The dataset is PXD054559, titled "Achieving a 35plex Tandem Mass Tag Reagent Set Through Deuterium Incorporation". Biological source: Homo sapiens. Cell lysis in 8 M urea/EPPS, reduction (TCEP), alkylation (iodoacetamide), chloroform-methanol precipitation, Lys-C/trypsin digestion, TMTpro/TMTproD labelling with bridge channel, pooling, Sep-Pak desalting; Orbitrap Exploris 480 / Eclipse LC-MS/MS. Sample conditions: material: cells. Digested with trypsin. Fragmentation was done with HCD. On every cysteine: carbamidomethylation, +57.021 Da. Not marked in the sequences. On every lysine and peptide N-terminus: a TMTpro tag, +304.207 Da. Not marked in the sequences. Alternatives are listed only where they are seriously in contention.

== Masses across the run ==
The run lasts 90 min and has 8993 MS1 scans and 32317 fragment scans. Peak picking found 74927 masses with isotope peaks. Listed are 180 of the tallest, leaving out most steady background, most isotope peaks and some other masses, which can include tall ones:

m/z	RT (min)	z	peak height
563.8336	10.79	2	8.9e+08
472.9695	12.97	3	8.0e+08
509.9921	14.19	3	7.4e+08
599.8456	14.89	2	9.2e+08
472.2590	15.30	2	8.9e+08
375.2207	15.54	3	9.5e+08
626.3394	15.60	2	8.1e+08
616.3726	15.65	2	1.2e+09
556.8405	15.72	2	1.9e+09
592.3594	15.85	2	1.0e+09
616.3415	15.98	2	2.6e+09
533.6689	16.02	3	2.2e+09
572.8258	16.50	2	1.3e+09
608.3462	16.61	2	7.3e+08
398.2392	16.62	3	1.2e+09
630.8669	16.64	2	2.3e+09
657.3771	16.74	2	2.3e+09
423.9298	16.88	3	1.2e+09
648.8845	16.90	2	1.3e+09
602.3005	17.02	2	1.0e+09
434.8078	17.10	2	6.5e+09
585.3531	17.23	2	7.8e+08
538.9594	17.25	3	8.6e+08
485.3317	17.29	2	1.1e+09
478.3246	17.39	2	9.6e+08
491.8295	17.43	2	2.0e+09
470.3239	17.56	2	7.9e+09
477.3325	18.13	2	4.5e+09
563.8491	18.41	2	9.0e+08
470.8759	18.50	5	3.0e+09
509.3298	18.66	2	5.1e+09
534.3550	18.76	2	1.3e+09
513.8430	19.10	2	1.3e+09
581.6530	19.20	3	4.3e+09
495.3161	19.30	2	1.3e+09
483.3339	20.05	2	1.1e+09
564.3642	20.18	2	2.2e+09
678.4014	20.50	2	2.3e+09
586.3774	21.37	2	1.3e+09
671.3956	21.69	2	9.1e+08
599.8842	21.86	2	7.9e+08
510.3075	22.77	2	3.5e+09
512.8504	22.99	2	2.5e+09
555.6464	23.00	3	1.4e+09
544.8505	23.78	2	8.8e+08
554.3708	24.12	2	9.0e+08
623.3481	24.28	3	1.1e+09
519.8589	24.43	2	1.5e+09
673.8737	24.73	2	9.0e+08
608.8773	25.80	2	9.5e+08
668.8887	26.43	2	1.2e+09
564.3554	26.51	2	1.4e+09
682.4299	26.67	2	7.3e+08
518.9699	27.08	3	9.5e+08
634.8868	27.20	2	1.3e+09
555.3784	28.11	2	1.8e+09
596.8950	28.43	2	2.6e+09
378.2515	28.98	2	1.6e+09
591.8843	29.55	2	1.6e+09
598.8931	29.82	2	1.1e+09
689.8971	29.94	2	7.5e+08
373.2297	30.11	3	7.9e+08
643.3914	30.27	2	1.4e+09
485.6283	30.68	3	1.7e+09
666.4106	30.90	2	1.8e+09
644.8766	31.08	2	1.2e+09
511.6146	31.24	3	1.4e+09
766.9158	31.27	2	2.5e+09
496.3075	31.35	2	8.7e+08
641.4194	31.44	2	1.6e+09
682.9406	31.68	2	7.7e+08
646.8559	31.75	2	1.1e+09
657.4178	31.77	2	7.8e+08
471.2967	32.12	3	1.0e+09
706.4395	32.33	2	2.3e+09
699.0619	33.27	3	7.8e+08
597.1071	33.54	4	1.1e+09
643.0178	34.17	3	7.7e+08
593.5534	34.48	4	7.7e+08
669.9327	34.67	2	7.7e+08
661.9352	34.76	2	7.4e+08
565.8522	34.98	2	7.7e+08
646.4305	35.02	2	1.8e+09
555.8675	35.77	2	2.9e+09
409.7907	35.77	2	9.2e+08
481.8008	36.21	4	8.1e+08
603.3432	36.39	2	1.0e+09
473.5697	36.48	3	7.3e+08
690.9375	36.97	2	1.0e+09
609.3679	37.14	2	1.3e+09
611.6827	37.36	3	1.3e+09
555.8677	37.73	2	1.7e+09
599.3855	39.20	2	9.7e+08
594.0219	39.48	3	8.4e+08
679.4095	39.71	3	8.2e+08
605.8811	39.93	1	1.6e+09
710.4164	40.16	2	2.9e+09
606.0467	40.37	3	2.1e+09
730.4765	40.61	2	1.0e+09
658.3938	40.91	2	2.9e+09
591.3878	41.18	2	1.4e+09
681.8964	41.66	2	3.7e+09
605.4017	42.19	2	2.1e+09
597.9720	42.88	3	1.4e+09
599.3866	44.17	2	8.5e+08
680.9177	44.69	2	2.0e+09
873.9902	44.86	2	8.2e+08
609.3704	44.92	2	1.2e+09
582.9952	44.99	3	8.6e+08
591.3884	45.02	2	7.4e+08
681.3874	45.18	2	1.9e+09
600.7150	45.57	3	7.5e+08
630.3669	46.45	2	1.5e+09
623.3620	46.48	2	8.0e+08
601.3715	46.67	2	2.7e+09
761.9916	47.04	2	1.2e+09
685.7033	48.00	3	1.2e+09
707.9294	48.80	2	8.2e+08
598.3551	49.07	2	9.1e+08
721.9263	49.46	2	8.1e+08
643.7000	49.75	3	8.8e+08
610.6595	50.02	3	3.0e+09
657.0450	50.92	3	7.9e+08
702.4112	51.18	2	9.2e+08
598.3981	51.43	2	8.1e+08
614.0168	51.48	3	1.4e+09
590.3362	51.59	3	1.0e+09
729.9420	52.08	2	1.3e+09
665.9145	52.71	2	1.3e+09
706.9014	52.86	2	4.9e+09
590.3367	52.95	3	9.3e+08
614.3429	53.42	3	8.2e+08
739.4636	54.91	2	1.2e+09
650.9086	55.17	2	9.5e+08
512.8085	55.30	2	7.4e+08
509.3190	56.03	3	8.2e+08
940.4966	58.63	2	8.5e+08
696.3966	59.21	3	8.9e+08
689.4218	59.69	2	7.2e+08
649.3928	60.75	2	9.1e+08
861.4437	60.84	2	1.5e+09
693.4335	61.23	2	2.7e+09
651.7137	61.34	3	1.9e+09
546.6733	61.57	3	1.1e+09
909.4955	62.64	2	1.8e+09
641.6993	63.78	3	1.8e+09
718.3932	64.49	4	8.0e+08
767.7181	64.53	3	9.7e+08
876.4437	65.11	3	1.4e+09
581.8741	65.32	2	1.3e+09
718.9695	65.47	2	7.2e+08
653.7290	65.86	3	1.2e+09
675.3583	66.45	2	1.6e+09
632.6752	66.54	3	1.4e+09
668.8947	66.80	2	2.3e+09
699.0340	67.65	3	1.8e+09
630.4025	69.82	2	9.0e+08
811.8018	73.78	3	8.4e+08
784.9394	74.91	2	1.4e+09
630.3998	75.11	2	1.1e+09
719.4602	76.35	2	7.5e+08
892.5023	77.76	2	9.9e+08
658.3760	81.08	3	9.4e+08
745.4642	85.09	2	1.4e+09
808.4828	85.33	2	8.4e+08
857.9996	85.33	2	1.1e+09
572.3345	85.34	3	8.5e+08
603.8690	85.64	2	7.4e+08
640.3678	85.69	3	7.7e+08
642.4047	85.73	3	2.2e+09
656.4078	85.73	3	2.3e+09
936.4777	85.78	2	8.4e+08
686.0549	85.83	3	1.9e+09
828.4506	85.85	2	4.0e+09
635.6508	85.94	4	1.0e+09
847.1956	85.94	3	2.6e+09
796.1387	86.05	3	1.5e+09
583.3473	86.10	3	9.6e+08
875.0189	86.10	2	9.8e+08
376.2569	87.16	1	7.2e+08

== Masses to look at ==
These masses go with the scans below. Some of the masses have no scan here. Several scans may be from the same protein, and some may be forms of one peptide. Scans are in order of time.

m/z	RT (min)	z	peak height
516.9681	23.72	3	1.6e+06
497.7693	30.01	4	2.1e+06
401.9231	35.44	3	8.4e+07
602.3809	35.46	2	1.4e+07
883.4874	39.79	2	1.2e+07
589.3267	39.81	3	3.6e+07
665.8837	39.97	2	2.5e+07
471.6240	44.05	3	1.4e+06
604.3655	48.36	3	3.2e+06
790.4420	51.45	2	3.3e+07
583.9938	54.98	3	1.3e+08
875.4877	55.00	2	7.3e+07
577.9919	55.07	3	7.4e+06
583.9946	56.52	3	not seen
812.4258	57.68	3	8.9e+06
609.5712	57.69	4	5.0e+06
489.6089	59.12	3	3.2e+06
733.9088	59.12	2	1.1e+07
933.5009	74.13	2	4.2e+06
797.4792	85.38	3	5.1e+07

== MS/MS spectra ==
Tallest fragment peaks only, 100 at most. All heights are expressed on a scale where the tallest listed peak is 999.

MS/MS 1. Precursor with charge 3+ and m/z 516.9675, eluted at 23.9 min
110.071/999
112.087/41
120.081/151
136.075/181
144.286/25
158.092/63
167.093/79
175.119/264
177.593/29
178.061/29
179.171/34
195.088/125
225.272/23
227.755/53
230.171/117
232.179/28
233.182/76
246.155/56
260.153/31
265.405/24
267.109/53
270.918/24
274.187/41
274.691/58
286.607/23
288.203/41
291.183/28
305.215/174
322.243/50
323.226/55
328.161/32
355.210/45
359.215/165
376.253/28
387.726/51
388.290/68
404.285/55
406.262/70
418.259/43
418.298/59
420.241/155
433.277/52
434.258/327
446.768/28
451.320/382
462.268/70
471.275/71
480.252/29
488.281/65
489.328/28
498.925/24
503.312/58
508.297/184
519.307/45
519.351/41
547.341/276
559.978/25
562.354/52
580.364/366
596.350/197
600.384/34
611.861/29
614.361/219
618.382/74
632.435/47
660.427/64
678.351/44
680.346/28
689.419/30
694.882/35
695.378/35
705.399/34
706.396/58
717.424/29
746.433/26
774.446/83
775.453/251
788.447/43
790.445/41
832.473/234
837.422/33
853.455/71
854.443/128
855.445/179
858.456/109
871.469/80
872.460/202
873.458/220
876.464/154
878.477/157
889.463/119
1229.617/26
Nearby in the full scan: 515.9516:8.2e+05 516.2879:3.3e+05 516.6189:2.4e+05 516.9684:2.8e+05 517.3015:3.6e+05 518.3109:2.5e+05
Top hit: ELIDGHEK - 99%
From: Pleckstrin homology domain-containing family G member 5 (PLEKHG5, O94827)
Peak annotations: Imm-H 110.071 | internal-GH-CO 167.093 | internal-GH 195.088 | internal-HE 267.109 | intact tag 305.215 | y3^2+ 359.215 | y4^2+ 387.726 | a1 406.262 | b1 434.258 | y1 451.320 | a2 519.351 | b2 547.341 | y2-H2O 562.354 | y2 580.364 | a3 632.435 | b3 660.427 | y3 717.424 | y4 774.446 | b4 775.453 | b5 832.473 | y5-H2O 871.469 | y5 889.463

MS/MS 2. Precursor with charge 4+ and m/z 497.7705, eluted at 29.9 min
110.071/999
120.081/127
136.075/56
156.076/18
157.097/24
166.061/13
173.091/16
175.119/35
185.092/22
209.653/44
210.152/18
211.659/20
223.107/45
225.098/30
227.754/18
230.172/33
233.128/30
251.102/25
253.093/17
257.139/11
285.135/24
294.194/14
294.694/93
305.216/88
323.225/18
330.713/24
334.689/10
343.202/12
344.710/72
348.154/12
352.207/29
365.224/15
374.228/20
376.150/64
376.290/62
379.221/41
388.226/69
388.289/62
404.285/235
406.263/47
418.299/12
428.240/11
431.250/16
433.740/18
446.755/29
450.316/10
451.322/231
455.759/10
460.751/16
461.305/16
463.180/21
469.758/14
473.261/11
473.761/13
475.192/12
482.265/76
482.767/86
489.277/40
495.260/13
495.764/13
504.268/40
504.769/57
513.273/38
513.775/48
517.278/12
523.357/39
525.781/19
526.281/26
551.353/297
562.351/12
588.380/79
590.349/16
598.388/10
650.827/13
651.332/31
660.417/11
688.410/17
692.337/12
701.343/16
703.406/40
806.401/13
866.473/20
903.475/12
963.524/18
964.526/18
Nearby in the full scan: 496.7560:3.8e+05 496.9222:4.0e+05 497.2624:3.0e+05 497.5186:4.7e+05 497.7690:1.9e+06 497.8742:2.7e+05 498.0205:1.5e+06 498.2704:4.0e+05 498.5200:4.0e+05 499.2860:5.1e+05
Top hit: VFHSYSPYDHK - 99%
From: Threonylcarbamoyladenosine tRNA methylthiotransferase (CDKAL1, Q5VV42)
Peak annotations: Imm-H 110.071 | Imm-F 120.081 | Imm-Y 136.075 | internal-SP-CO 157.097 | internal-SP 185.092 | internal-SY-CO 223.107 | internal-HS 225.098 | internal-SY 251.102 | internal-DH 253.093 | internal-FH-CO 257.139 | internal-FH 285.135 | y2^2+ 294.694 | intact tag 305.216 | y3-H2O^2+ 343.202 | b3^2+ 344.710 | internal-YSP 348.154 | y3^2+ 352.207 | internal-PYD 376.150 | a1 376.290 | b4-H2O^2+ 379.221 | b4^2+ 388.226 | b1 404.285 | y4^2+ 433.740 | y1 451.322 | b5-H2O^2+ 460.751 | internal-SPYD 463.180 | b5^2+ 469.758 | y5-H2O^2+ 473.261 | internal-HSYS 475.192 | y5^2+ 482.265 | y5^2+ isotope 482.767 | b6-H2O^2+ 504.268 | b6^2+ 513.273 | b6^2+ isotope 513.775 | a2 523.357 | y6^2+ 525.781 | b2 551.353 | y2 588.380 | y8^2+ 650.827 | a3 660.417 | b3 688.410 | y3 703.406 | y4 866.473 | y5 963.524 | y5 isotope 964.526

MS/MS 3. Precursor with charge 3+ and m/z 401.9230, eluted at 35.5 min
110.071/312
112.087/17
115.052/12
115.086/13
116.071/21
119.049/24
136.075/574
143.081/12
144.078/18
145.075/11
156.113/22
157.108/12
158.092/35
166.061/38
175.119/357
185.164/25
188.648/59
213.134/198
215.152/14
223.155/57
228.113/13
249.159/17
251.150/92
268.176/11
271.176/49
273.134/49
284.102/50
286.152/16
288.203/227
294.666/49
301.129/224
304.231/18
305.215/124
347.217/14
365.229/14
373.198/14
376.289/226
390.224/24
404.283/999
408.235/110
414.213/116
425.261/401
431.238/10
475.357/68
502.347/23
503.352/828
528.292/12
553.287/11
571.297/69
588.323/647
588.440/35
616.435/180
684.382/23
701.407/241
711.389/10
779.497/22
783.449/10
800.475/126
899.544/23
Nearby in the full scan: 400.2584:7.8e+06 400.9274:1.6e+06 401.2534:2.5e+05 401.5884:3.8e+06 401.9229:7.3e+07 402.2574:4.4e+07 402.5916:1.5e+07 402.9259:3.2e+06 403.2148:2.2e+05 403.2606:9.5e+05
Top hit: VVIYHLR - 99%
From: Nuclear receptor 2C2-associated protein (NR2C2AP, Q86WQ0)
Peak annotations: Imm-H 110.071 | Imm-R-NH3 112.087 | Imm-Y 136.075 | y1-H2O 157.108 | y1-NH3 158.092 | y1 175.119 | y3^2+ 213.134 | internal-HL-CO 223.155 | internal-HL 251.150 | y2-NH3 271.176 | internal-YH-CO 273.134 | y4-NH3^2+ 286.152 | y2 288.203 | y4^2+ 294.666 | internal-YH 301.129 | intact tag 305.215 | a1 376.289 | b1 404.283 | y3-NH3 408.235 | internal-IYH 414.213 | y3 425.261 | a2 475.357 | b2 503.352 | y4-NH3 571.297 | y4 588.323 | a3 588.440 | b3 616.435 | y5-NH3 684.382 | y5 701.407 | b4 779.497 | y6-NH3 783.449 | y6 800.475

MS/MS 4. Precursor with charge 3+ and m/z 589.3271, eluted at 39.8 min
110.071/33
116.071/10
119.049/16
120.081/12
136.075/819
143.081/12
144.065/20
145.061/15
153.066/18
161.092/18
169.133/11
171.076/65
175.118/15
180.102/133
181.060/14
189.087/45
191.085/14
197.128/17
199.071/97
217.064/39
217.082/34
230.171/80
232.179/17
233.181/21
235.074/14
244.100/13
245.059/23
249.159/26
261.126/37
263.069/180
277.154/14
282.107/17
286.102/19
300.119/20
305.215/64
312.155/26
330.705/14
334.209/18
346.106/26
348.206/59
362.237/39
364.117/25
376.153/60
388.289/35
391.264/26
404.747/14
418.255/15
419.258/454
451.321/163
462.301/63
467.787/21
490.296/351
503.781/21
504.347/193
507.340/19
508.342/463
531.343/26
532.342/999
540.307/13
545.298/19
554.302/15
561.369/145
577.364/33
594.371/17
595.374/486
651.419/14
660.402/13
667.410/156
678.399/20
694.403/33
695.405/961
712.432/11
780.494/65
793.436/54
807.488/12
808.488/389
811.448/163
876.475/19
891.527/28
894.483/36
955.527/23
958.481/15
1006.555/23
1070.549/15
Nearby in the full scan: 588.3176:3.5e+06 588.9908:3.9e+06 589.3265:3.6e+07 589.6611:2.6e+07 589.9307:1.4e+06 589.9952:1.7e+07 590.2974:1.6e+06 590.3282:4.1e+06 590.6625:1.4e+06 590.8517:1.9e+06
Top hit: NIYLM[+15.9949]DTSGK - 99%
From: Replication protein A 70 kDa DNA-binding subunit (RPA1, P27694)
Peak annotations: Imm-Y 136.075 | internal-SG 145.061 | internal-TS-CO 161.092 | internal-TS-H2O 171.076 | internal-TS 189.087 | internal-DT-H2O 199.071 | internal-DT 217.082 | internal-M[+15.9949]D-CO 235.074 | internal-IY-CO 249.159 | internal-LM[+15.9949] 261.126 | internal-M[+15.9949]D 263.069 | internal-IY 277.154 | intact tag 305.215 | internal-M[+15.9949]DT-H2O 346.106 | internal-M[+15.9949]DT 364.117 | internal-LM[+15.9949]D 376.153 | a1 391.264 | b1 419.258 | y1 451.321 | a2 504.347 | y2 508.342 | b2 532.342 | y3-H2O 577.364 | y3 595.374 | a3 667.410 | b3 695.405 | a4 780.494 | y5-H2O 793.436 | b4 808.488 | y5 811.448 | b5-CH4SO 891.527 | y6-CH4SO 894.483 | b5 955.527 | y6 958.481 | b6-CH4SO 1006.555 | b6 1070.549

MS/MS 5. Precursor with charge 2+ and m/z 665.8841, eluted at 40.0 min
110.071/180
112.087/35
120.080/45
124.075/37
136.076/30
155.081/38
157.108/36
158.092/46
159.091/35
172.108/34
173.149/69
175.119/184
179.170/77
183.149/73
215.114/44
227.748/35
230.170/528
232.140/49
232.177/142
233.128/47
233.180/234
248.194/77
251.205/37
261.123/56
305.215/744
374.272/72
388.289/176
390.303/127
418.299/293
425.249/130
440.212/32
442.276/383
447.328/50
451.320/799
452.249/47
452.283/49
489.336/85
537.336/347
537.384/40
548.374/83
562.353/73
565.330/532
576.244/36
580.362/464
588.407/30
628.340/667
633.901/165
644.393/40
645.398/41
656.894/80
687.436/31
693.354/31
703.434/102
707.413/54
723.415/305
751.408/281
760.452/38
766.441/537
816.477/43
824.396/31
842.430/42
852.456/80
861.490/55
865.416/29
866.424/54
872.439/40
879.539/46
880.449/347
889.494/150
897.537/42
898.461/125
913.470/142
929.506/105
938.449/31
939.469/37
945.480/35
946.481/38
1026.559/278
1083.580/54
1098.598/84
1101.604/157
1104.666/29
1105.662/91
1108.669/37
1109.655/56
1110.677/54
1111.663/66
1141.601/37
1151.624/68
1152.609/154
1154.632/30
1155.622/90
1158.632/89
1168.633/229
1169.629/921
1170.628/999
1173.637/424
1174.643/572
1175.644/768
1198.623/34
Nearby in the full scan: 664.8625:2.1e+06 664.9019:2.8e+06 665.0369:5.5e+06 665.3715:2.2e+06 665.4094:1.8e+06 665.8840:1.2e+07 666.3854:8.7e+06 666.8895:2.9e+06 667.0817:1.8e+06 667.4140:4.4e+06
Top hit: IAVDGEPLGR - 99%
From: Peptidyl-prolyl cis-trans isomerase A (PPIA, P62937)
Peak annotations: Imm-R-NH3 112.087 | y1-H2O 157.108 | y1-NH3 158.092 | y1 175.119 | y2-NH3 215.114 | y2 232.140 | intact tag 305.215 | a1 390.303 | b1 418.299 | y4-NH3 425.249 | y4 442.276 | b2 489.336 | b3 588.407 | y6 628.340 | b4 703.434 | b5 760.452 | y8 842.430 | b6 889.494 | y9 913.470

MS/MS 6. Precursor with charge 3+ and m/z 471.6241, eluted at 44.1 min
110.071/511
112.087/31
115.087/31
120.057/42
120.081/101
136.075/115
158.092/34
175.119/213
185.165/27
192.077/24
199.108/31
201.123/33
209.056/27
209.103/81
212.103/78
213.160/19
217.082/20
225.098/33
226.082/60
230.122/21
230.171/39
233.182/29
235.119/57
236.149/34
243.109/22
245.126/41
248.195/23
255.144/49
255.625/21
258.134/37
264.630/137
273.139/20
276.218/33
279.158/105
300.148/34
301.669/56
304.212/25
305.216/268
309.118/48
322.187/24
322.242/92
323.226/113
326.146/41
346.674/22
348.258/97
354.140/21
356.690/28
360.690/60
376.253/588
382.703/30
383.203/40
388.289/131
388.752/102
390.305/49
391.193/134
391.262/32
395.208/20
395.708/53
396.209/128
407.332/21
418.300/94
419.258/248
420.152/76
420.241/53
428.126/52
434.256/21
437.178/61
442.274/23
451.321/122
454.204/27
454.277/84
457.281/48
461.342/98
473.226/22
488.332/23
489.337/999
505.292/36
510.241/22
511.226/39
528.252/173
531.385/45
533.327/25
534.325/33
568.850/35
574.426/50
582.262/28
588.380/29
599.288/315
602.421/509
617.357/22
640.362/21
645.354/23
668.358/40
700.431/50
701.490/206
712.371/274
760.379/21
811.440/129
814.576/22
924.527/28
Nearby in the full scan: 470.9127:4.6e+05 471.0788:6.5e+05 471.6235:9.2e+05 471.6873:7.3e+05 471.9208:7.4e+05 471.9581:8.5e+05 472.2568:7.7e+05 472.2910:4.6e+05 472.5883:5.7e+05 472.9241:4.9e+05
Top hit: ALIVLAHSER - 99%
From: NAD(P)H dehydrogenase [quinone] 1 (NQO1, P15559)
Peak annotations: Imm-H 110.071 | Imm-R-NH3 112.087 | y1-NH3 158.092 | y1 175.119 | internal-IV-CO 185.165 | internal-AH 209.103 | internal-IV 213.160 | internal-SE 217.082 | internal-HS 225.098 | y4-H2O^2+ 255.625 | y4^2+ 264.630 | y5^2+ 300.148 | intact tag 305.216 | internal-LAH 322.187 | a1 348.258 | internal-HSE 354.140 | y6^2+ 356.690 | b1 376.253 | y3 391.193 | a2 461.342 | b2 489.337 | y4-H2O 510.241 | y4-NH3 511.226 | y4 528.252 | a3 574.426 | y5-NH3 582.262 | y5 599.288 | b3 602.421 | b4 701.490 | y6 712.371 | y7 811.440 | b5 814.576 | y8 924.527

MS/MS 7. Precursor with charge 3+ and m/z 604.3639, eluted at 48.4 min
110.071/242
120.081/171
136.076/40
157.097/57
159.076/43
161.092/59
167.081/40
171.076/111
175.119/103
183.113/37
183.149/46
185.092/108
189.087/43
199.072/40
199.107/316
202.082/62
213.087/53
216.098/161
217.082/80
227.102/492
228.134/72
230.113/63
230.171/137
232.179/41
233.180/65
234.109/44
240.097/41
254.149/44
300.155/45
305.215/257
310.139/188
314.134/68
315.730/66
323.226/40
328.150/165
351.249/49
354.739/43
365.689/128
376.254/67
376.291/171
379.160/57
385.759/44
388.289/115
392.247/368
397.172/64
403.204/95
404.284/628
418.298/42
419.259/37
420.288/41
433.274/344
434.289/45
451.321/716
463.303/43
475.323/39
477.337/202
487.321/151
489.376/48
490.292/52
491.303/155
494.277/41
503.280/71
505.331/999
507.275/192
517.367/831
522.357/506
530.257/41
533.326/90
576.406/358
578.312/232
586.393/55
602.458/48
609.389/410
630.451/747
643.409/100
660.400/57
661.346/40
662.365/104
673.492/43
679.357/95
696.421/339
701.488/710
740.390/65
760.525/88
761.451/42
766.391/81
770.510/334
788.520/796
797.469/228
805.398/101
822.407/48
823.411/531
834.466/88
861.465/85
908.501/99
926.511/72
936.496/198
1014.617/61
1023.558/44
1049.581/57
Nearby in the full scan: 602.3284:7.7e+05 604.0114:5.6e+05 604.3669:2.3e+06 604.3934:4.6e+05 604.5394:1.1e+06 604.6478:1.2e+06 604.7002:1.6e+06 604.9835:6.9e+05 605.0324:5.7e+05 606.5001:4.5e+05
Top hit: VILASPETSSAK - 99%
From: Nuclear receptor subfamily 2 group C member 2 (NR2C2, P49116)
Peak annotations: internal-SP-CO 157.097 | internal-AS 159.076 | internal-TS-CO 161.092 | internal-SP-H2O 167.081 | internal-TS-H2O 171.076 | internal-SP 185.092 | internal-TS 189.087 | internal-PE-CO 199.107 | internal-PE 227.102 | intact tag 305.215 | internal-PET-H2O 310.139 | internal-SPE 314.134 | internal-PET 328.150 | a1 376.291 | b1 404.284 | y1-NH3 434.289 | y1 451.321 | a2 489.376 | y7-H2O^2+ 503.280 | y2-NH3 505.331 | b2 517.367 | y2 522.357 | a3 602.458 | y3 609.389 | b3 630.451 | a4 673.492 | y4 696.421 | b4 701.488 | a5 760.525 | b5-H2O 770.510 | b5 788.520 | y5 797.469 | y6-H2O 908.501 | y6 926.511 | b7 1014.617 | y7 1023.558

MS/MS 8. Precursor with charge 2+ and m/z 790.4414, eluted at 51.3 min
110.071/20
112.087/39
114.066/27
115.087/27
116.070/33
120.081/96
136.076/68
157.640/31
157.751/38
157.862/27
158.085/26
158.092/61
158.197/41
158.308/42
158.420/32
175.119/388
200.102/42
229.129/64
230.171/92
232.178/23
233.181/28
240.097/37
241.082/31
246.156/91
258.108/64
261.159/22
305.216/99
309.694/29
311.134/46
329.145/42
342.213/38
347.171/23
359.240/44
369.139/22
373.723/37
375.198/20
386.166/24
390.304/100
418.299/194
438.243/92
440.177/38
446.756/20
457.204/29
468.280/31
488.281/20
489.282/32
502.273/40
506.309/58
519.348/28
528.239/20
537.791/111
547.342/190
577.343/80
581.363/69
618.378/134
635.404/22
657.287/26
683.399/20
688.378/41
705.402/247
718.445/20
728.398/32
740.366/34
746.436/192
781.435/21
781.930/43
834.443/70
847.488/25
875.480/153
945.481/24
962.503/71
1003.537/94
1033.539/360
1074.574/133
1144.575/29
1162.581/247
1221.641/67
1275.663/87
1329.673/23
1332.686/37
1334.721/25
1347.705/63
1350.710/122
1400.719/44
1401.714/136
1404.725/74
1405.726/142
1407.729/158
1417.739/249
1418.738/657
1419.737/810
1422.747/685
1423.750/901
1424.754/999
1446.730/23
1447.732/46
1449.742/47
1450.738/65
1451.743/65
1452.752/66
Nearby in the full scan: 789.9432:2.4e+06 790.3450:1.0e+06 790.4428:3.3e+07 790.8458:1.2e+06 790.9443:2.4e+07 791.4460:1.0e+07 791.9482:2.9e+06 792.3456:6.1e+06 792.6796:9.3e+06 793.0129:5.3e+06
Top hit: LEAQEQAFLAR - 99%
From: G patch domain-containing protein 4 (GPATCH4, Q5T3I0)
Peak annotations: Imm-R-NH3 112.087 | Imm-F 120.081 | y1-NH3 158.092 | y1 175.119 | y2-NH3 229.129 | y2 246.156 | intact tag 305.216 | internal-EAQ-H2O 311.134 | internal-EAQ 329.145 | y3-NH3 342.213 | internal-QAF 347.171 | y3 359.240 | internal-QEQ 386.166 | a1 390.304 | b1 418.299 | internal-AQEQ 457.204 | y4-NH3 489.282 | y4 506.309 | a2 519.348 | b2 547.342 | y5 577.343 | b3 618.378 | y6-NH3 688.378 | y6 705.402 | a4 718.445 | b4 746.436 | p-H2O^2+ 781.435 | p-NH3^2+ 781.930 | y7 834.443 | a5 847.488 | b5 875.480 | y8-NH3 945.481 | y8 962.503 | b6 1003.537 | y9 1033.539 | b7 1074.574 | y10-H2O 1144.575 | y10 1162.581 | b8 1221.641 | b9 1334.721

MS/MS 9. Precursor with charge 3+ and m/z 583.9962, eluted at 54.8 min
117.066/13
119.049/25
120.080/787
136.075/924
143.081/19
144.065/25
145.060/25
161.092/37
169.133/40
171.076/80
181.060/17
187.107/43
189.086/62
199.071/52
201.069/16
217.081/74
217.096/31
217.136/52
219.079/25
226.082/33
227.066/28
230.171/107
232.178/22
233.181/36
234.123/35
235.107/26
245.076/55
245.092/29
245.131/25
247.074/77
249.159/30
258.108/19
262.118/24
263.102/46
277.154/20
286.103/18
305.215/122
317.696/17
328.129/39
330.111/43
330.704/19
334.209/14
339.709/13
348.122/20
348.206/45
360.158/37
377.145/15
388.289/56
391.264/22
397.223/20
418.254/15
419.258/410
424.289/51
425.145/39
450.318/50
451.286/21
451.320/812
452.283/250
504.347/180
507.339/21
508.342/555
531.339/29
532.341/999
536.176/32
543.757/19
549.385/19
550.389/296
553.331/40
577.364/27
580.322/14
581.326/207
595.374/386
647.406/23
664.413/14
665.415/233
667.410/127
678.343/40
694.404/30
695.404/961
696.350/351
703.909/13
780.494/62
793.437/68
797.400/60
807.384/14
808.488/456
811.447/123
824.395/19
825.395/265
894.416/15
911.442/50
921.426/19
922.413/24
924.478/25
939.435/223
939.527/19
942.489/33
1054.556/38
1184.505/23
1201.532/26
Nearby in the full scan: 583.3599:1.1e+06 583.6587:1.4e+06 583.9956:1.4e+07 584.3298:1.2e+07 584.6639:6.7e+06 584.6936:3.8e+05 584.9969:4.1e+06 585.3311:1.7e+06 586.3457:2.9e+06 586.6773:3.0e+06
Against scan 4, this peptide measures about 15.99 Da lighter. Shared peaks include that scan's b1, b2, b3, b4, y1, y2, y3 and y5. Shifted by that mass: scan 4's b5 to 939.527, b6 to 1054.556, y6 to 942.489.
Top hit: NIYLMDTSGK - 99%
From: Replication protein A 70 kDa DNA-binding subunit (RPA1, P27694)
Peak annotations: internal-SG-CO 117.066 | Imm-Y 136.075 | internal-SG 145.060 | internal-TS-CO 161.092 | internal-TS-H2O 171.076 | internal-TS 189.086 | internal-DT-H2O 199.071 | internal-DT 217.081 | internal-LM-CO 217.136 | internal-MD-CO 219.079 | internal-LM 245.131 | internal-MD 247.074 | internal-IY-CO 249.159 | internal-IY 277.154 | intact tag 305.215 | internal-MDT-H2O 330.111 | y4-H2O^2+ 339.709 | internal-MDT 348.122 | internal-LMD 360.158 | a1 391.264 | y5-H2O^2+ 397.223 | b1 419.258 | y1 451.320 | a2 504.347 | y2 508.342 | b2 532.341 | y3-H2O 577.364 | y3 595.374 | a3 667.410 | b3 695.404 | a4 780.494 | y5-H2O 793.437 | b4 808.488 | y5 811.447 | y6-H2O 924.478 | b5 939.527 | y6 942.489 | b6 1054.556

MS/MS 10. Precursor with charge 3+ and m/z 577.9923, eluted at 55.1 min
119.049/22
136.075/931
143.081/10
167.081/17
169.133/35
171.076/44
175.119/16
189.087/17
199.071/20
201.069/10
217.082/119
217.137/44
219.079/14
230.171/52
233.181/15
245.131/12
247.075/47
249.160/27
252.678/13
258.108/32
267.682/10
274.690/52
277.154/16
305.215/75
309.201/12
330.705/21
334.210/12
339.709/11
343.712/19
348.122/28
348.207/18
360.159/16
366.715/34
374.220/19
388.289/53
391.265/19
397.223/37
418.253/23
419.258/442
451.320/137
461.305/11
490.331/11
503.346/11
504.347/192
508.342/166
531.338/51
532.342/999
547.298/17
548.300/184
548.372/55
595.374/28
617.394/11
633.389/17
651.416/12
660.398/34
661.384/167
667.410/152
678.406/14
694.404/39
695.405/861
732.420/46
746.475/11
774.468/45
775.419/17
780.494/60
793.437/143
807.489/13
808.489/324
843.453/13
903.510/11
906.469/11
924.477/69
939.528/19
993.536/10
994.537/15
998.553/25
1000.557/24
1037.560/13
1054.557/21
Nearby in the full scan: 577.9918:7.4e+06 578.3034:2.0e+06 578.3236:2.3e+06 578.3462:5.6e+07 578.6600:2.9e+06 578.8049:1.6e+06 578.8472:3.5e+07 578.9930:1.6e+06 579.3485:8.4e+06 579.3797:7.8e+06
Compared with scan 9, the neutral mass is about 18.01 Da lighter. Shared peaks include scan 9's b2, b3, b4, b5, b6, y1, y2 and y3. Moved by the same mass: that scan's y5 to 793.437, y6 to 924.477.
Top hit: NIYLMDT[-18.0106]SGK - 85%
From: Replication protein A 70 kDa DNA-binding subunit (RPA1, P27694)
Peak annotations: Imm-Y 136.075 | internal-T[-18.0106]S-CO 143.081 | internal-T[-18.0106]S 171.076 | internal-DT[-18.0106] 199.071 | internal-LM-CO 217.137 | internal-MD-CO 219.079 | internal-LM 245.131 | internal-MD 247.075 | internal-IY-CO 249.160 | internal-IY 277.154 | intact tag 305.215 | y4-H2O^2+ 330.705 | y4^2+ 339.709 | internal-LMD 360.159 | a1 391.265 | y5^2+ 397.223 | b1 419.258 | y1 451.320 | y2-H2O 490.331 | a2 504.347 | y2 508.342 | b2 532.342 | y3 595.374 | y4-H2O 660.398 | y4-NH3 661.384 | a3 667.410 | y4 678.406 | b3 695.405 | a4 780.494 | y5 793.437 | b4 808.489 | y6-H2O 906.469 | y6 924.477 | b5 939.528 | y7 1037.560 | b6 1054.557

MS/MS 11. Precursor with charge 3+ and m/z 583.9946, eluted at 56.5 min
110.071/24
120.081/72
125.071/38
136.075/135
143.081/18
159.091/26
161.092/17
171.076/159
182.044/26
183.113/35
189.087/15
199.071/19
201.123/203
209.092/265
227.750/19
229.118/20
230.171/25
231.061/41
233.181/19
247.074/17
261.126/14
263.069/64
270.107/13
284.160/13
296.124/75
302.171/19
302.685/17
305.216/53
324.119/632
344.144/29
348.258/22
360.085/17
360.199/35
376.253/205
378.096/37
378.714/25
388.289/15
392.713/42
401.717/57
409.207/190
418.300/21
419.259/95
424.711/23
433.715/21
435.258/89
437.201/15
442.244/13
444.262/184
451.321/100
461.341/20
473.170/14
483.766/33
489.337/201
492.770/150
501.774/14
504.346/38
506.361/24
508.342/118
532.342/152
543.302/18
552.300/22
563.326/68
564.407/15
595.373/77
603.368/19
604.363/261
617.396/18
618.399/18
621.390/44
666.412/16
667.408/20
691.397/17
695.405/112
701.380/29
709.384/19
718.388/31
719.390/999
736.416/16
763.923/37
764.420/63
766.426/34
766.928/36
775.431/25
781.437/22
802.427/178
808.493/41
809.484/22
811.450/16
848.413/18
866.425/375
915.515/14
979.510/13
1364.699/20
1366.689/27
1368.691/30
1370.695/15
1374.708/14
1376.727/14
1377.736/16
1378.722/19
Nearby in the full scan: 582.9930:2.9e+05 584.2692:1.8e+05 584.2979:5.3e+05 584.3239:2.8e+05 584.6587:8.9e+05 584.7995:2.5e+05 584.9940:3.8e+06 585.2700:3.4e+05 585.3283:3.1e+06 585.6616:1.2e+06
Same precursor as scan 9, but 2 min later. The peaks in common include that scan's b1, b2, b3, b4, y1, y2, y3 and y5.
Top hit: NIYLMDTSGK - 90%
From: Replication protein A 70 kDa DNA-binding subunit (RPA1, P27694)
Peak annotations: Imm-Y 136.075 | intact tag 305.216 | b1 419.259 | y1 451.321 | a2 504.346 | y2 508.342 | b2 532.342 | y3 595.373 | a3 667.408 | b3 695.405 | b4 808.493 | y5 811.450

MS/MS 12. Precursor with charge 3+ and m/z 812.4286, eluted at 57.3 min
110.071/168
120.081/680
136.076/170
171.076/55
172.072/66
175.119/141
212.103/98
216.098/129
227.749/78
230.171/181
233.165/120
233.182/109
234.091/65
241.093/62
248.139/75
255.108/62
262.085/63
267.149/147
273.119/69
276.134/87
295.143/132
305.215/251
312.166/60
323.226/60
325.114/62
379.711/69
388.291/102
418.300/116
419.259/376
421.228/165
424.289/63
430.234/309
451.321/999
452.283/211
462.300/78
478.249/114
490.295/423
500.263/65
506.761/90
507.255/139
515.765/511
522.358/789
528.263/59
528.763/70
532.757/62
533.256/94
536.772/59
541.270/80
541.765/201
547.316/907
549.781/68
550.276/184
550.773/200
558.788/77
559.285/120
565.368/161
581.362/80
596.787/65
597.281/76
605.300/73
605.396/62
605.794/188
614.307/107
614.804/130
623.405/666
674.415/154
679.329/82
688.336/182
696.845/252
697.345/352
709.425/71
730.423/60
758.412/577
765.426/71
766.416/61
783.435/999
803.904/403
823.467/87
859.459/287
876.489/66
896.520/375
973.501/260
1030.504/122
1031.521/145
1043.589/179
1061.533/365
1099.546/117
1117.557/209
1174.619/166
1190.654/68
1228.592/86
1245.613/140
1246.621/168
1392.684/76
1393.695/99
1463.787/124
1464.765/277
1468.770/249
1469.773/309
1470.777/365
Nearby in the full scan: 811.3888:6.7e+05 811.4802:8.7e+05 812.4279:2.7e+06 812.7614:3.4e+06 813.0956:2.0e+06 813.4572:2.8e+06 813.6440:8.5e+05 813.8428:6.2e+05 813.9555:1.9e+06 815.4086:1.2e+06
Top hit: NAGPNTNGSQFFICTAK - 99%
From: Peptidyl-prolyl cis-trans isomerase A (PPIA, P62937) (or a close relative)
Peak annotations: Imm-F 120.081 | internal-NG 172.072 | internal-PN 212.103 | internal-NT 216.098 | internal-CT-CO 234.091 | internal-QF-CO 248.139 | internal-TNG-H2O 255.108 | internal-CT 262.085 | internal-FF-CO 267.149 | internal-TNG 273.119 | internal-QF 276.134 | internal-FF 295.143 | intact tag 305.215 | b1 419.259 | y1 451.321 | a2 462.300 | b2 490.295 | y2 522.358 | b3 547.316 | y3-H2O 605.396 | y3 623.405 | b5 758.412 | y4-H2O 765.426 | y4-NH3 766.416 | y4 783.435 | b6 859.459 | y5 896.520 | b7 973.501 | y6 1043.589 | b9-H2O 1099.546 | b9 1117.557 | y7 1190.654 | b10-NH3 1228.592 | b10 1245.613 | b10 isotope 1246.621 | b11 1392.684 | b11 isotope 1393.695

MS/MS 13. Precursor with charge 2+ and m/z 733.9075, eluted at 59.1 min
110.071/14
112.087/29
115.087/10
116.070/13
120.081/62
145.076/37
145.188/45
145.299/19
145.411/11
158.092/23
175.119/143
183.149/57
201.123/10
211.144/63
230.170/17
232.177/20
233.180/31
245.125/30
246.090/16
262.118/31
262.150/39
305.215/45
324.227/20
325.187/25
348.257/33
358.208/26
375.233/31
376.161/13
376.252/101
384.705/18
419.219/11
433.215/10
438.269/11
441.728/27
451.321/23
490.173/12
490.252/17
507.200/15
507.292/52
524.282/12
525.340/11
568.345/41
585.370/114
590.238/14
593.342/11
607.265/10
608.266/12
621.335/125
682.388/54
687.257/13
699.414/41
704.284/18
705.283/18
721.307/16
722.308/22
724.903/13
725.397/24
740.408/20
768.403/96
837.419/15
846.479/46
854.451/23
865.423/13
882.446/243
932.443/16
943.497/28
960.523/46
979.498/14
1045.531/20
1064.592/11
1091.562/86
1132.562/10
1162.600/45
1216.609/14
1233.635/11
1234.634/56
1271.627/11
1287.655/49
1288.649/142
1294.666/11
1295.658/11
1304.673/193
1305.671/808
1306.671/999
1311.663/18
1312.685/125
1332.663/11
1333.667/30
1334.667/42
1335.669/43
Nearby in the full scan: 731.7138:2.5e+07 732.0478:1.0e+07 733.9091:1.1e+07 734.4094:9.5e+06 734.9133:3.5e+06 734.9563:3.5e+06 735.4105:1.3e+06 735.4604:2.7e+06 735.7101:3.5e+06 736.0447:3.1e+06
Top hit: AMNFNPIISR - 99%
From: NAD(P)H dehydrogenase [quinone] 1 (NQO1, P15559)
Peak annotations: Imm-R-NH3 112.087 | Imm-F 120.081 | y1-NH3 158.092 | y1 175.119 | y2-NH3 245.125 | y2 262.150 | intact tag 305.215 | internal-PII 324.227 | internal-NPI 325.187 | a1 348.257 | y3-NH3 358.208 | y3 375.233 | internal-NFN 376.161 | b1 376.252 | internal-NPII 438.269 | internal-MNFN 507.200 | b2 507.292 | y5-NH3 568.345 | y5 585.370 | a3 593.342 | b3 621.335 | y6-NH3 682.388 | y6 699.414 | p-H2O^2+ 724.903 | p-NH3^2+ 725.397 | a4 740.408 | b4 768.403 | y7 846.479 | a5 854.451 | b5-NH3 865.423 | b5 882.446 | y8-NH3 943.497 | y8 960.523 | b6 979.498 | y9 1091.562

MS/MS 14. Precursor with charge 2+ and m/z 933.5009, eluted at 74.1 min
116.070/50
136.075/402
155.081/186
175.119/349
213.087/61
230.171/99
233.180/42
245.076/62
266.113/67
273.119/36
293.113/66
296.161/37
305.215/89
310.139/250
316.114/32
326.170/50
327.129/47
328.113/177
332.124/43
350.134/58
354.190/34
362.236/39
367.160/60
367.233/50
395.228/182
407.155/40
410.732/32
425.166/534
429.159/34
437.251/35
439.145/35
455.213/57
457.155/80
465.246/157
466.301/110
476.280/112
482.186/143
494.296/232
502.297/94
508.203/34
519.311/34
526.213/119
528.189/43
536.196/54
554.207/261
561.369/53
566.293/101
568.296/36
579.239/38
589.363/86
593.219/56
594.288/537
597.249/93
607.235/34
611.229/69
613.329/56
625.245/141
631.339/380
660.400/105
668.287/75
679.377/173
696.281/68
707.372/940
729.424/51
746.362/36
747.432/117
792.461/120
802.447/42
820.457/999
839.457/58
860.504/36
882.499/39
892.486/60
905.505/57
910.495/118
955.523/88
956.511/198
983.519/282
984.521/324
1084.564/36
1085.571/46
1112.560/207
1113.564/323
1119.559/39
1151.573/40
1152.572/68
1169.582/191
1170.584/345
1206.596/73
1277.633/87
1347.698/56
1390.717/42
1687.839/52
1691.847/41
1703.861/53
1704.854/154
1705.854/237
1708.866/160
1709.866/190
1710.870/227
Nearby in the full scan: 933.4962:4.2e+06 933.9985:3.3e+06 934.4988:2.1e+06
Top hit: GNLASYPIDELVDR - 99%
From: Threonylcarbamoyladenosine tRNA methylthiotransferase (CDKAL1, Q5VV42)
Peak annotations: Imm-Y 136.075 | y1 175.119 | y2-NH3 273.119 | intact tag 305.215 | b1 362.236 | b2 476.280 | y4 502.297 | a3 561.369 | b3 589.363 | y5-H2O 613.329 | y5 631.339 | b4 660.400 | b5-H2O 729.424 | y6 746.362 | b5 747.432 | a6 882.499 | b6-H2O 892.486 | b6 910.495 | y8 956.511 | y9 1119.559 | y10 1206.596 | y11 1277.633 | y12 1390.717

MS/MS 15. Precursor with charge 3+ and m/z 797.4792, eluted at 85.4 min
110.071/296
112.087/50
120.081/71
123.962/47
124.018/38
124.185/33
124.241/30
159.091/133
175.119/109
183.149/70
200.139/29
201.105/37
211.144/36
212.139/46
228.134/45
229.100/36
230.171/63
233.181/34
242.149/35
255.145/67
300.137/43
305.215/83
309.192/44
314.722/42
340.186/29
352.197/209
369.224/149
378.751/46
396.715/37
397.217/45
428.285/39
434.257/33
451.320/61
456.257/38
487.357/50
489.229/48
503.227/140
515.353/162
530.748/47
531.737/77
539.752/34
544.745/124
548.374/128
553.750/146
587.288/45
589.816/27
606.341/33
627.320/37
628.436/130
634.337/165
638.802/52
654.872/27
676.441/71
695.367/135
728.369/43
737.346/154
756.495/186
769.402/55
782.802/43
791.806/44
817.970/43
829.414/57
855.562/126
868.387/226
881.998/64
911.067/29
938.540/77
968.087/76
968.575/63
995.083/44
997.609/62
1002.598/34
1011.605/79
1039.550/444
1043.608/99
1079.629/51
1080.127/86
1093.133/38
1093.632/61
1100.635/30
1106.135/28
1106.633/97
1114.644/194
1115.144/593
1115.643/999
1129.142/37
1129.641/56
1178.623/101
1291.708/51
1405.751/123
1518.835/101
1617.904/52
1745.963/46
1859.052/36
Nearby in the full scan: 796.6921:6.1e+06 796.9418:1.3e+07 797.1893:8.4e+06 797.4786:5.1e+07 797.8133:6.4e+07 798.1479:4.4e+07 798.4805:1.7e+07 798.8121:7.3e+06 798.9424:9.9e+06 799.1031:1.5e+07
Top hit: PILQVINIRPITTGNSPPR - 99%
From: Replication protein A 70 kDa DNA-binding subunit (RPA1, P27694)
Peak annotations: Imm-R-NH3 112.087 | y1 175.119 | y2-NH3 255.145 | intact tag 305.215 | y3-NH3 352.197 | y3 369.224 | y4 456.257 | a2 487.357 | b2 515.353 | y11-NH3^2+ 589.816 | y6 627.320 | b3 628.436 | y12^2+ 654.872 | b9^2+ 676.441 | y7 728.369 | b4 756.495 | p-NH3^3+ 791.806 | y15^2+ 817.970 | y8 829.414 | b5 855.562 | y16^2+ 881.998 | b14^2+ 911.067 | y17^2+ 938.540 | b15^2+ 968.087 | y18^2+ 995.083 | b16-H2O^2+ 1002.598 | b16^2+ 1011.605 | y10 1039.550 | y11-NH3 1178.623 | y12-NH3 1291.708 | y13-NH3 1405.751 | y14-NH3 1518.835 | y15-NH3 1617.904 | y16-NH3 1745.963 | y17-NH3 1859.052

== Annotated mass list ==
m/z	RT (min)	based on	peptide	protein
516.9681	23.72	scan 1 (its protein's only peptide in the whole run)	ELIDGHEK	PLEKHG5 (rests on one peptide)
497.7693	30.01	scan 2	VFHSYSPYDHK	CDKAL1
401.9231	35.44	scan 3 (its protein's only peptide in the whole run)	VVIYHLR	NR2C2AP (rests on one peptide)
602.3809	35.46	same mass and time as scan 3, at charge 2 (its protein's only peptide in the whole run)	VVIYHLR	NR2C2AP (rests on one peptide)
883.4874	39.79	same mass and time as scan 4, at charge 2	NIYLM[+15.9949]DTSGK	RPA1
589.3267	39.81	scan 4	NIYLM[+15.9949]DTSGK	RPA1
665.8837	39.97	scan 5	IAVDGEPLGR	PPIA
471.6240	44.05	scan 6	ALIVLAHSER	NQO1
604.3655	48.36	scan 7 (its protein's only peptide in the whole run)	VILASPETSSAK	NR2C2 (rests on one peptide)
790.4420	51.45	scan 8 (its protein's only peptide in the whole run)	LEAQEQAFLAR	GPATCH4 (rests on one peptide)
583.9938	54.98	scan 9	NIYLMDTSGK	RPA1
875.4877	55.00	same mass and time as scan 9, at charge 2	NIYLMDTSGK	RPA1
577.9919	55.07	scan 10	NIYLMDT[-18.0106]SGK	RPA1
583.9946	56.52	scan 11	NIYLMDTSGK	RPA1
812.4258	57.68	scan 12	NAGPNTNGSQFFICTAK	PPIA (or a close relative)
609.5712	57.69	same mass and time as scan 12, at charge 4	NAGPNTNGSQFFICTAK	PPIA (or a close relative)
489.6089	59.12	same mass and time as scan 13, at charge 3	AMNFNPIISR	NQO1
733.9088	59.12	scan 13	AMNFNPIISR	NQO1
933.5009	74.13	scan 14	GNLASYPIDELVDR	CDKAL1
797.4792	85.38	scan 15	PILQVINIRPITTGNSPPR	RPA1

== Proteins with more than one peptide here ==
- Scans 2 and 14: 2 peptides of Threonylcarbamoyladenosine tRNA methylthiotransferase (CDKAL1, Q5VV42). These scans cover residues 228-241 and 423-433 of its 579 residues.
- Scans 4, 9, 10, 11 and 15: 2 peptides of Replication protein A 70 kDa DNA-binding subunit (RPA1, P27694). These scans cover residues 23-41 and 345-354 of its 616 residues.
- Scans 5 and 12: 2 peptides of Peptidyl-prolyl cis-trans isomerase A (PPIA, P62937). These scans cover residues 10-19 and 102-118 of its 165 residues. 1 of the peptides could also come from a close relative.
- Scans 6 and 13: 2 peptides of NAD(P)H dehydrogenase [quinone] 1 (NQO1, P15559). These scans cover residues 6-15 and 44-53 of its 274 residues.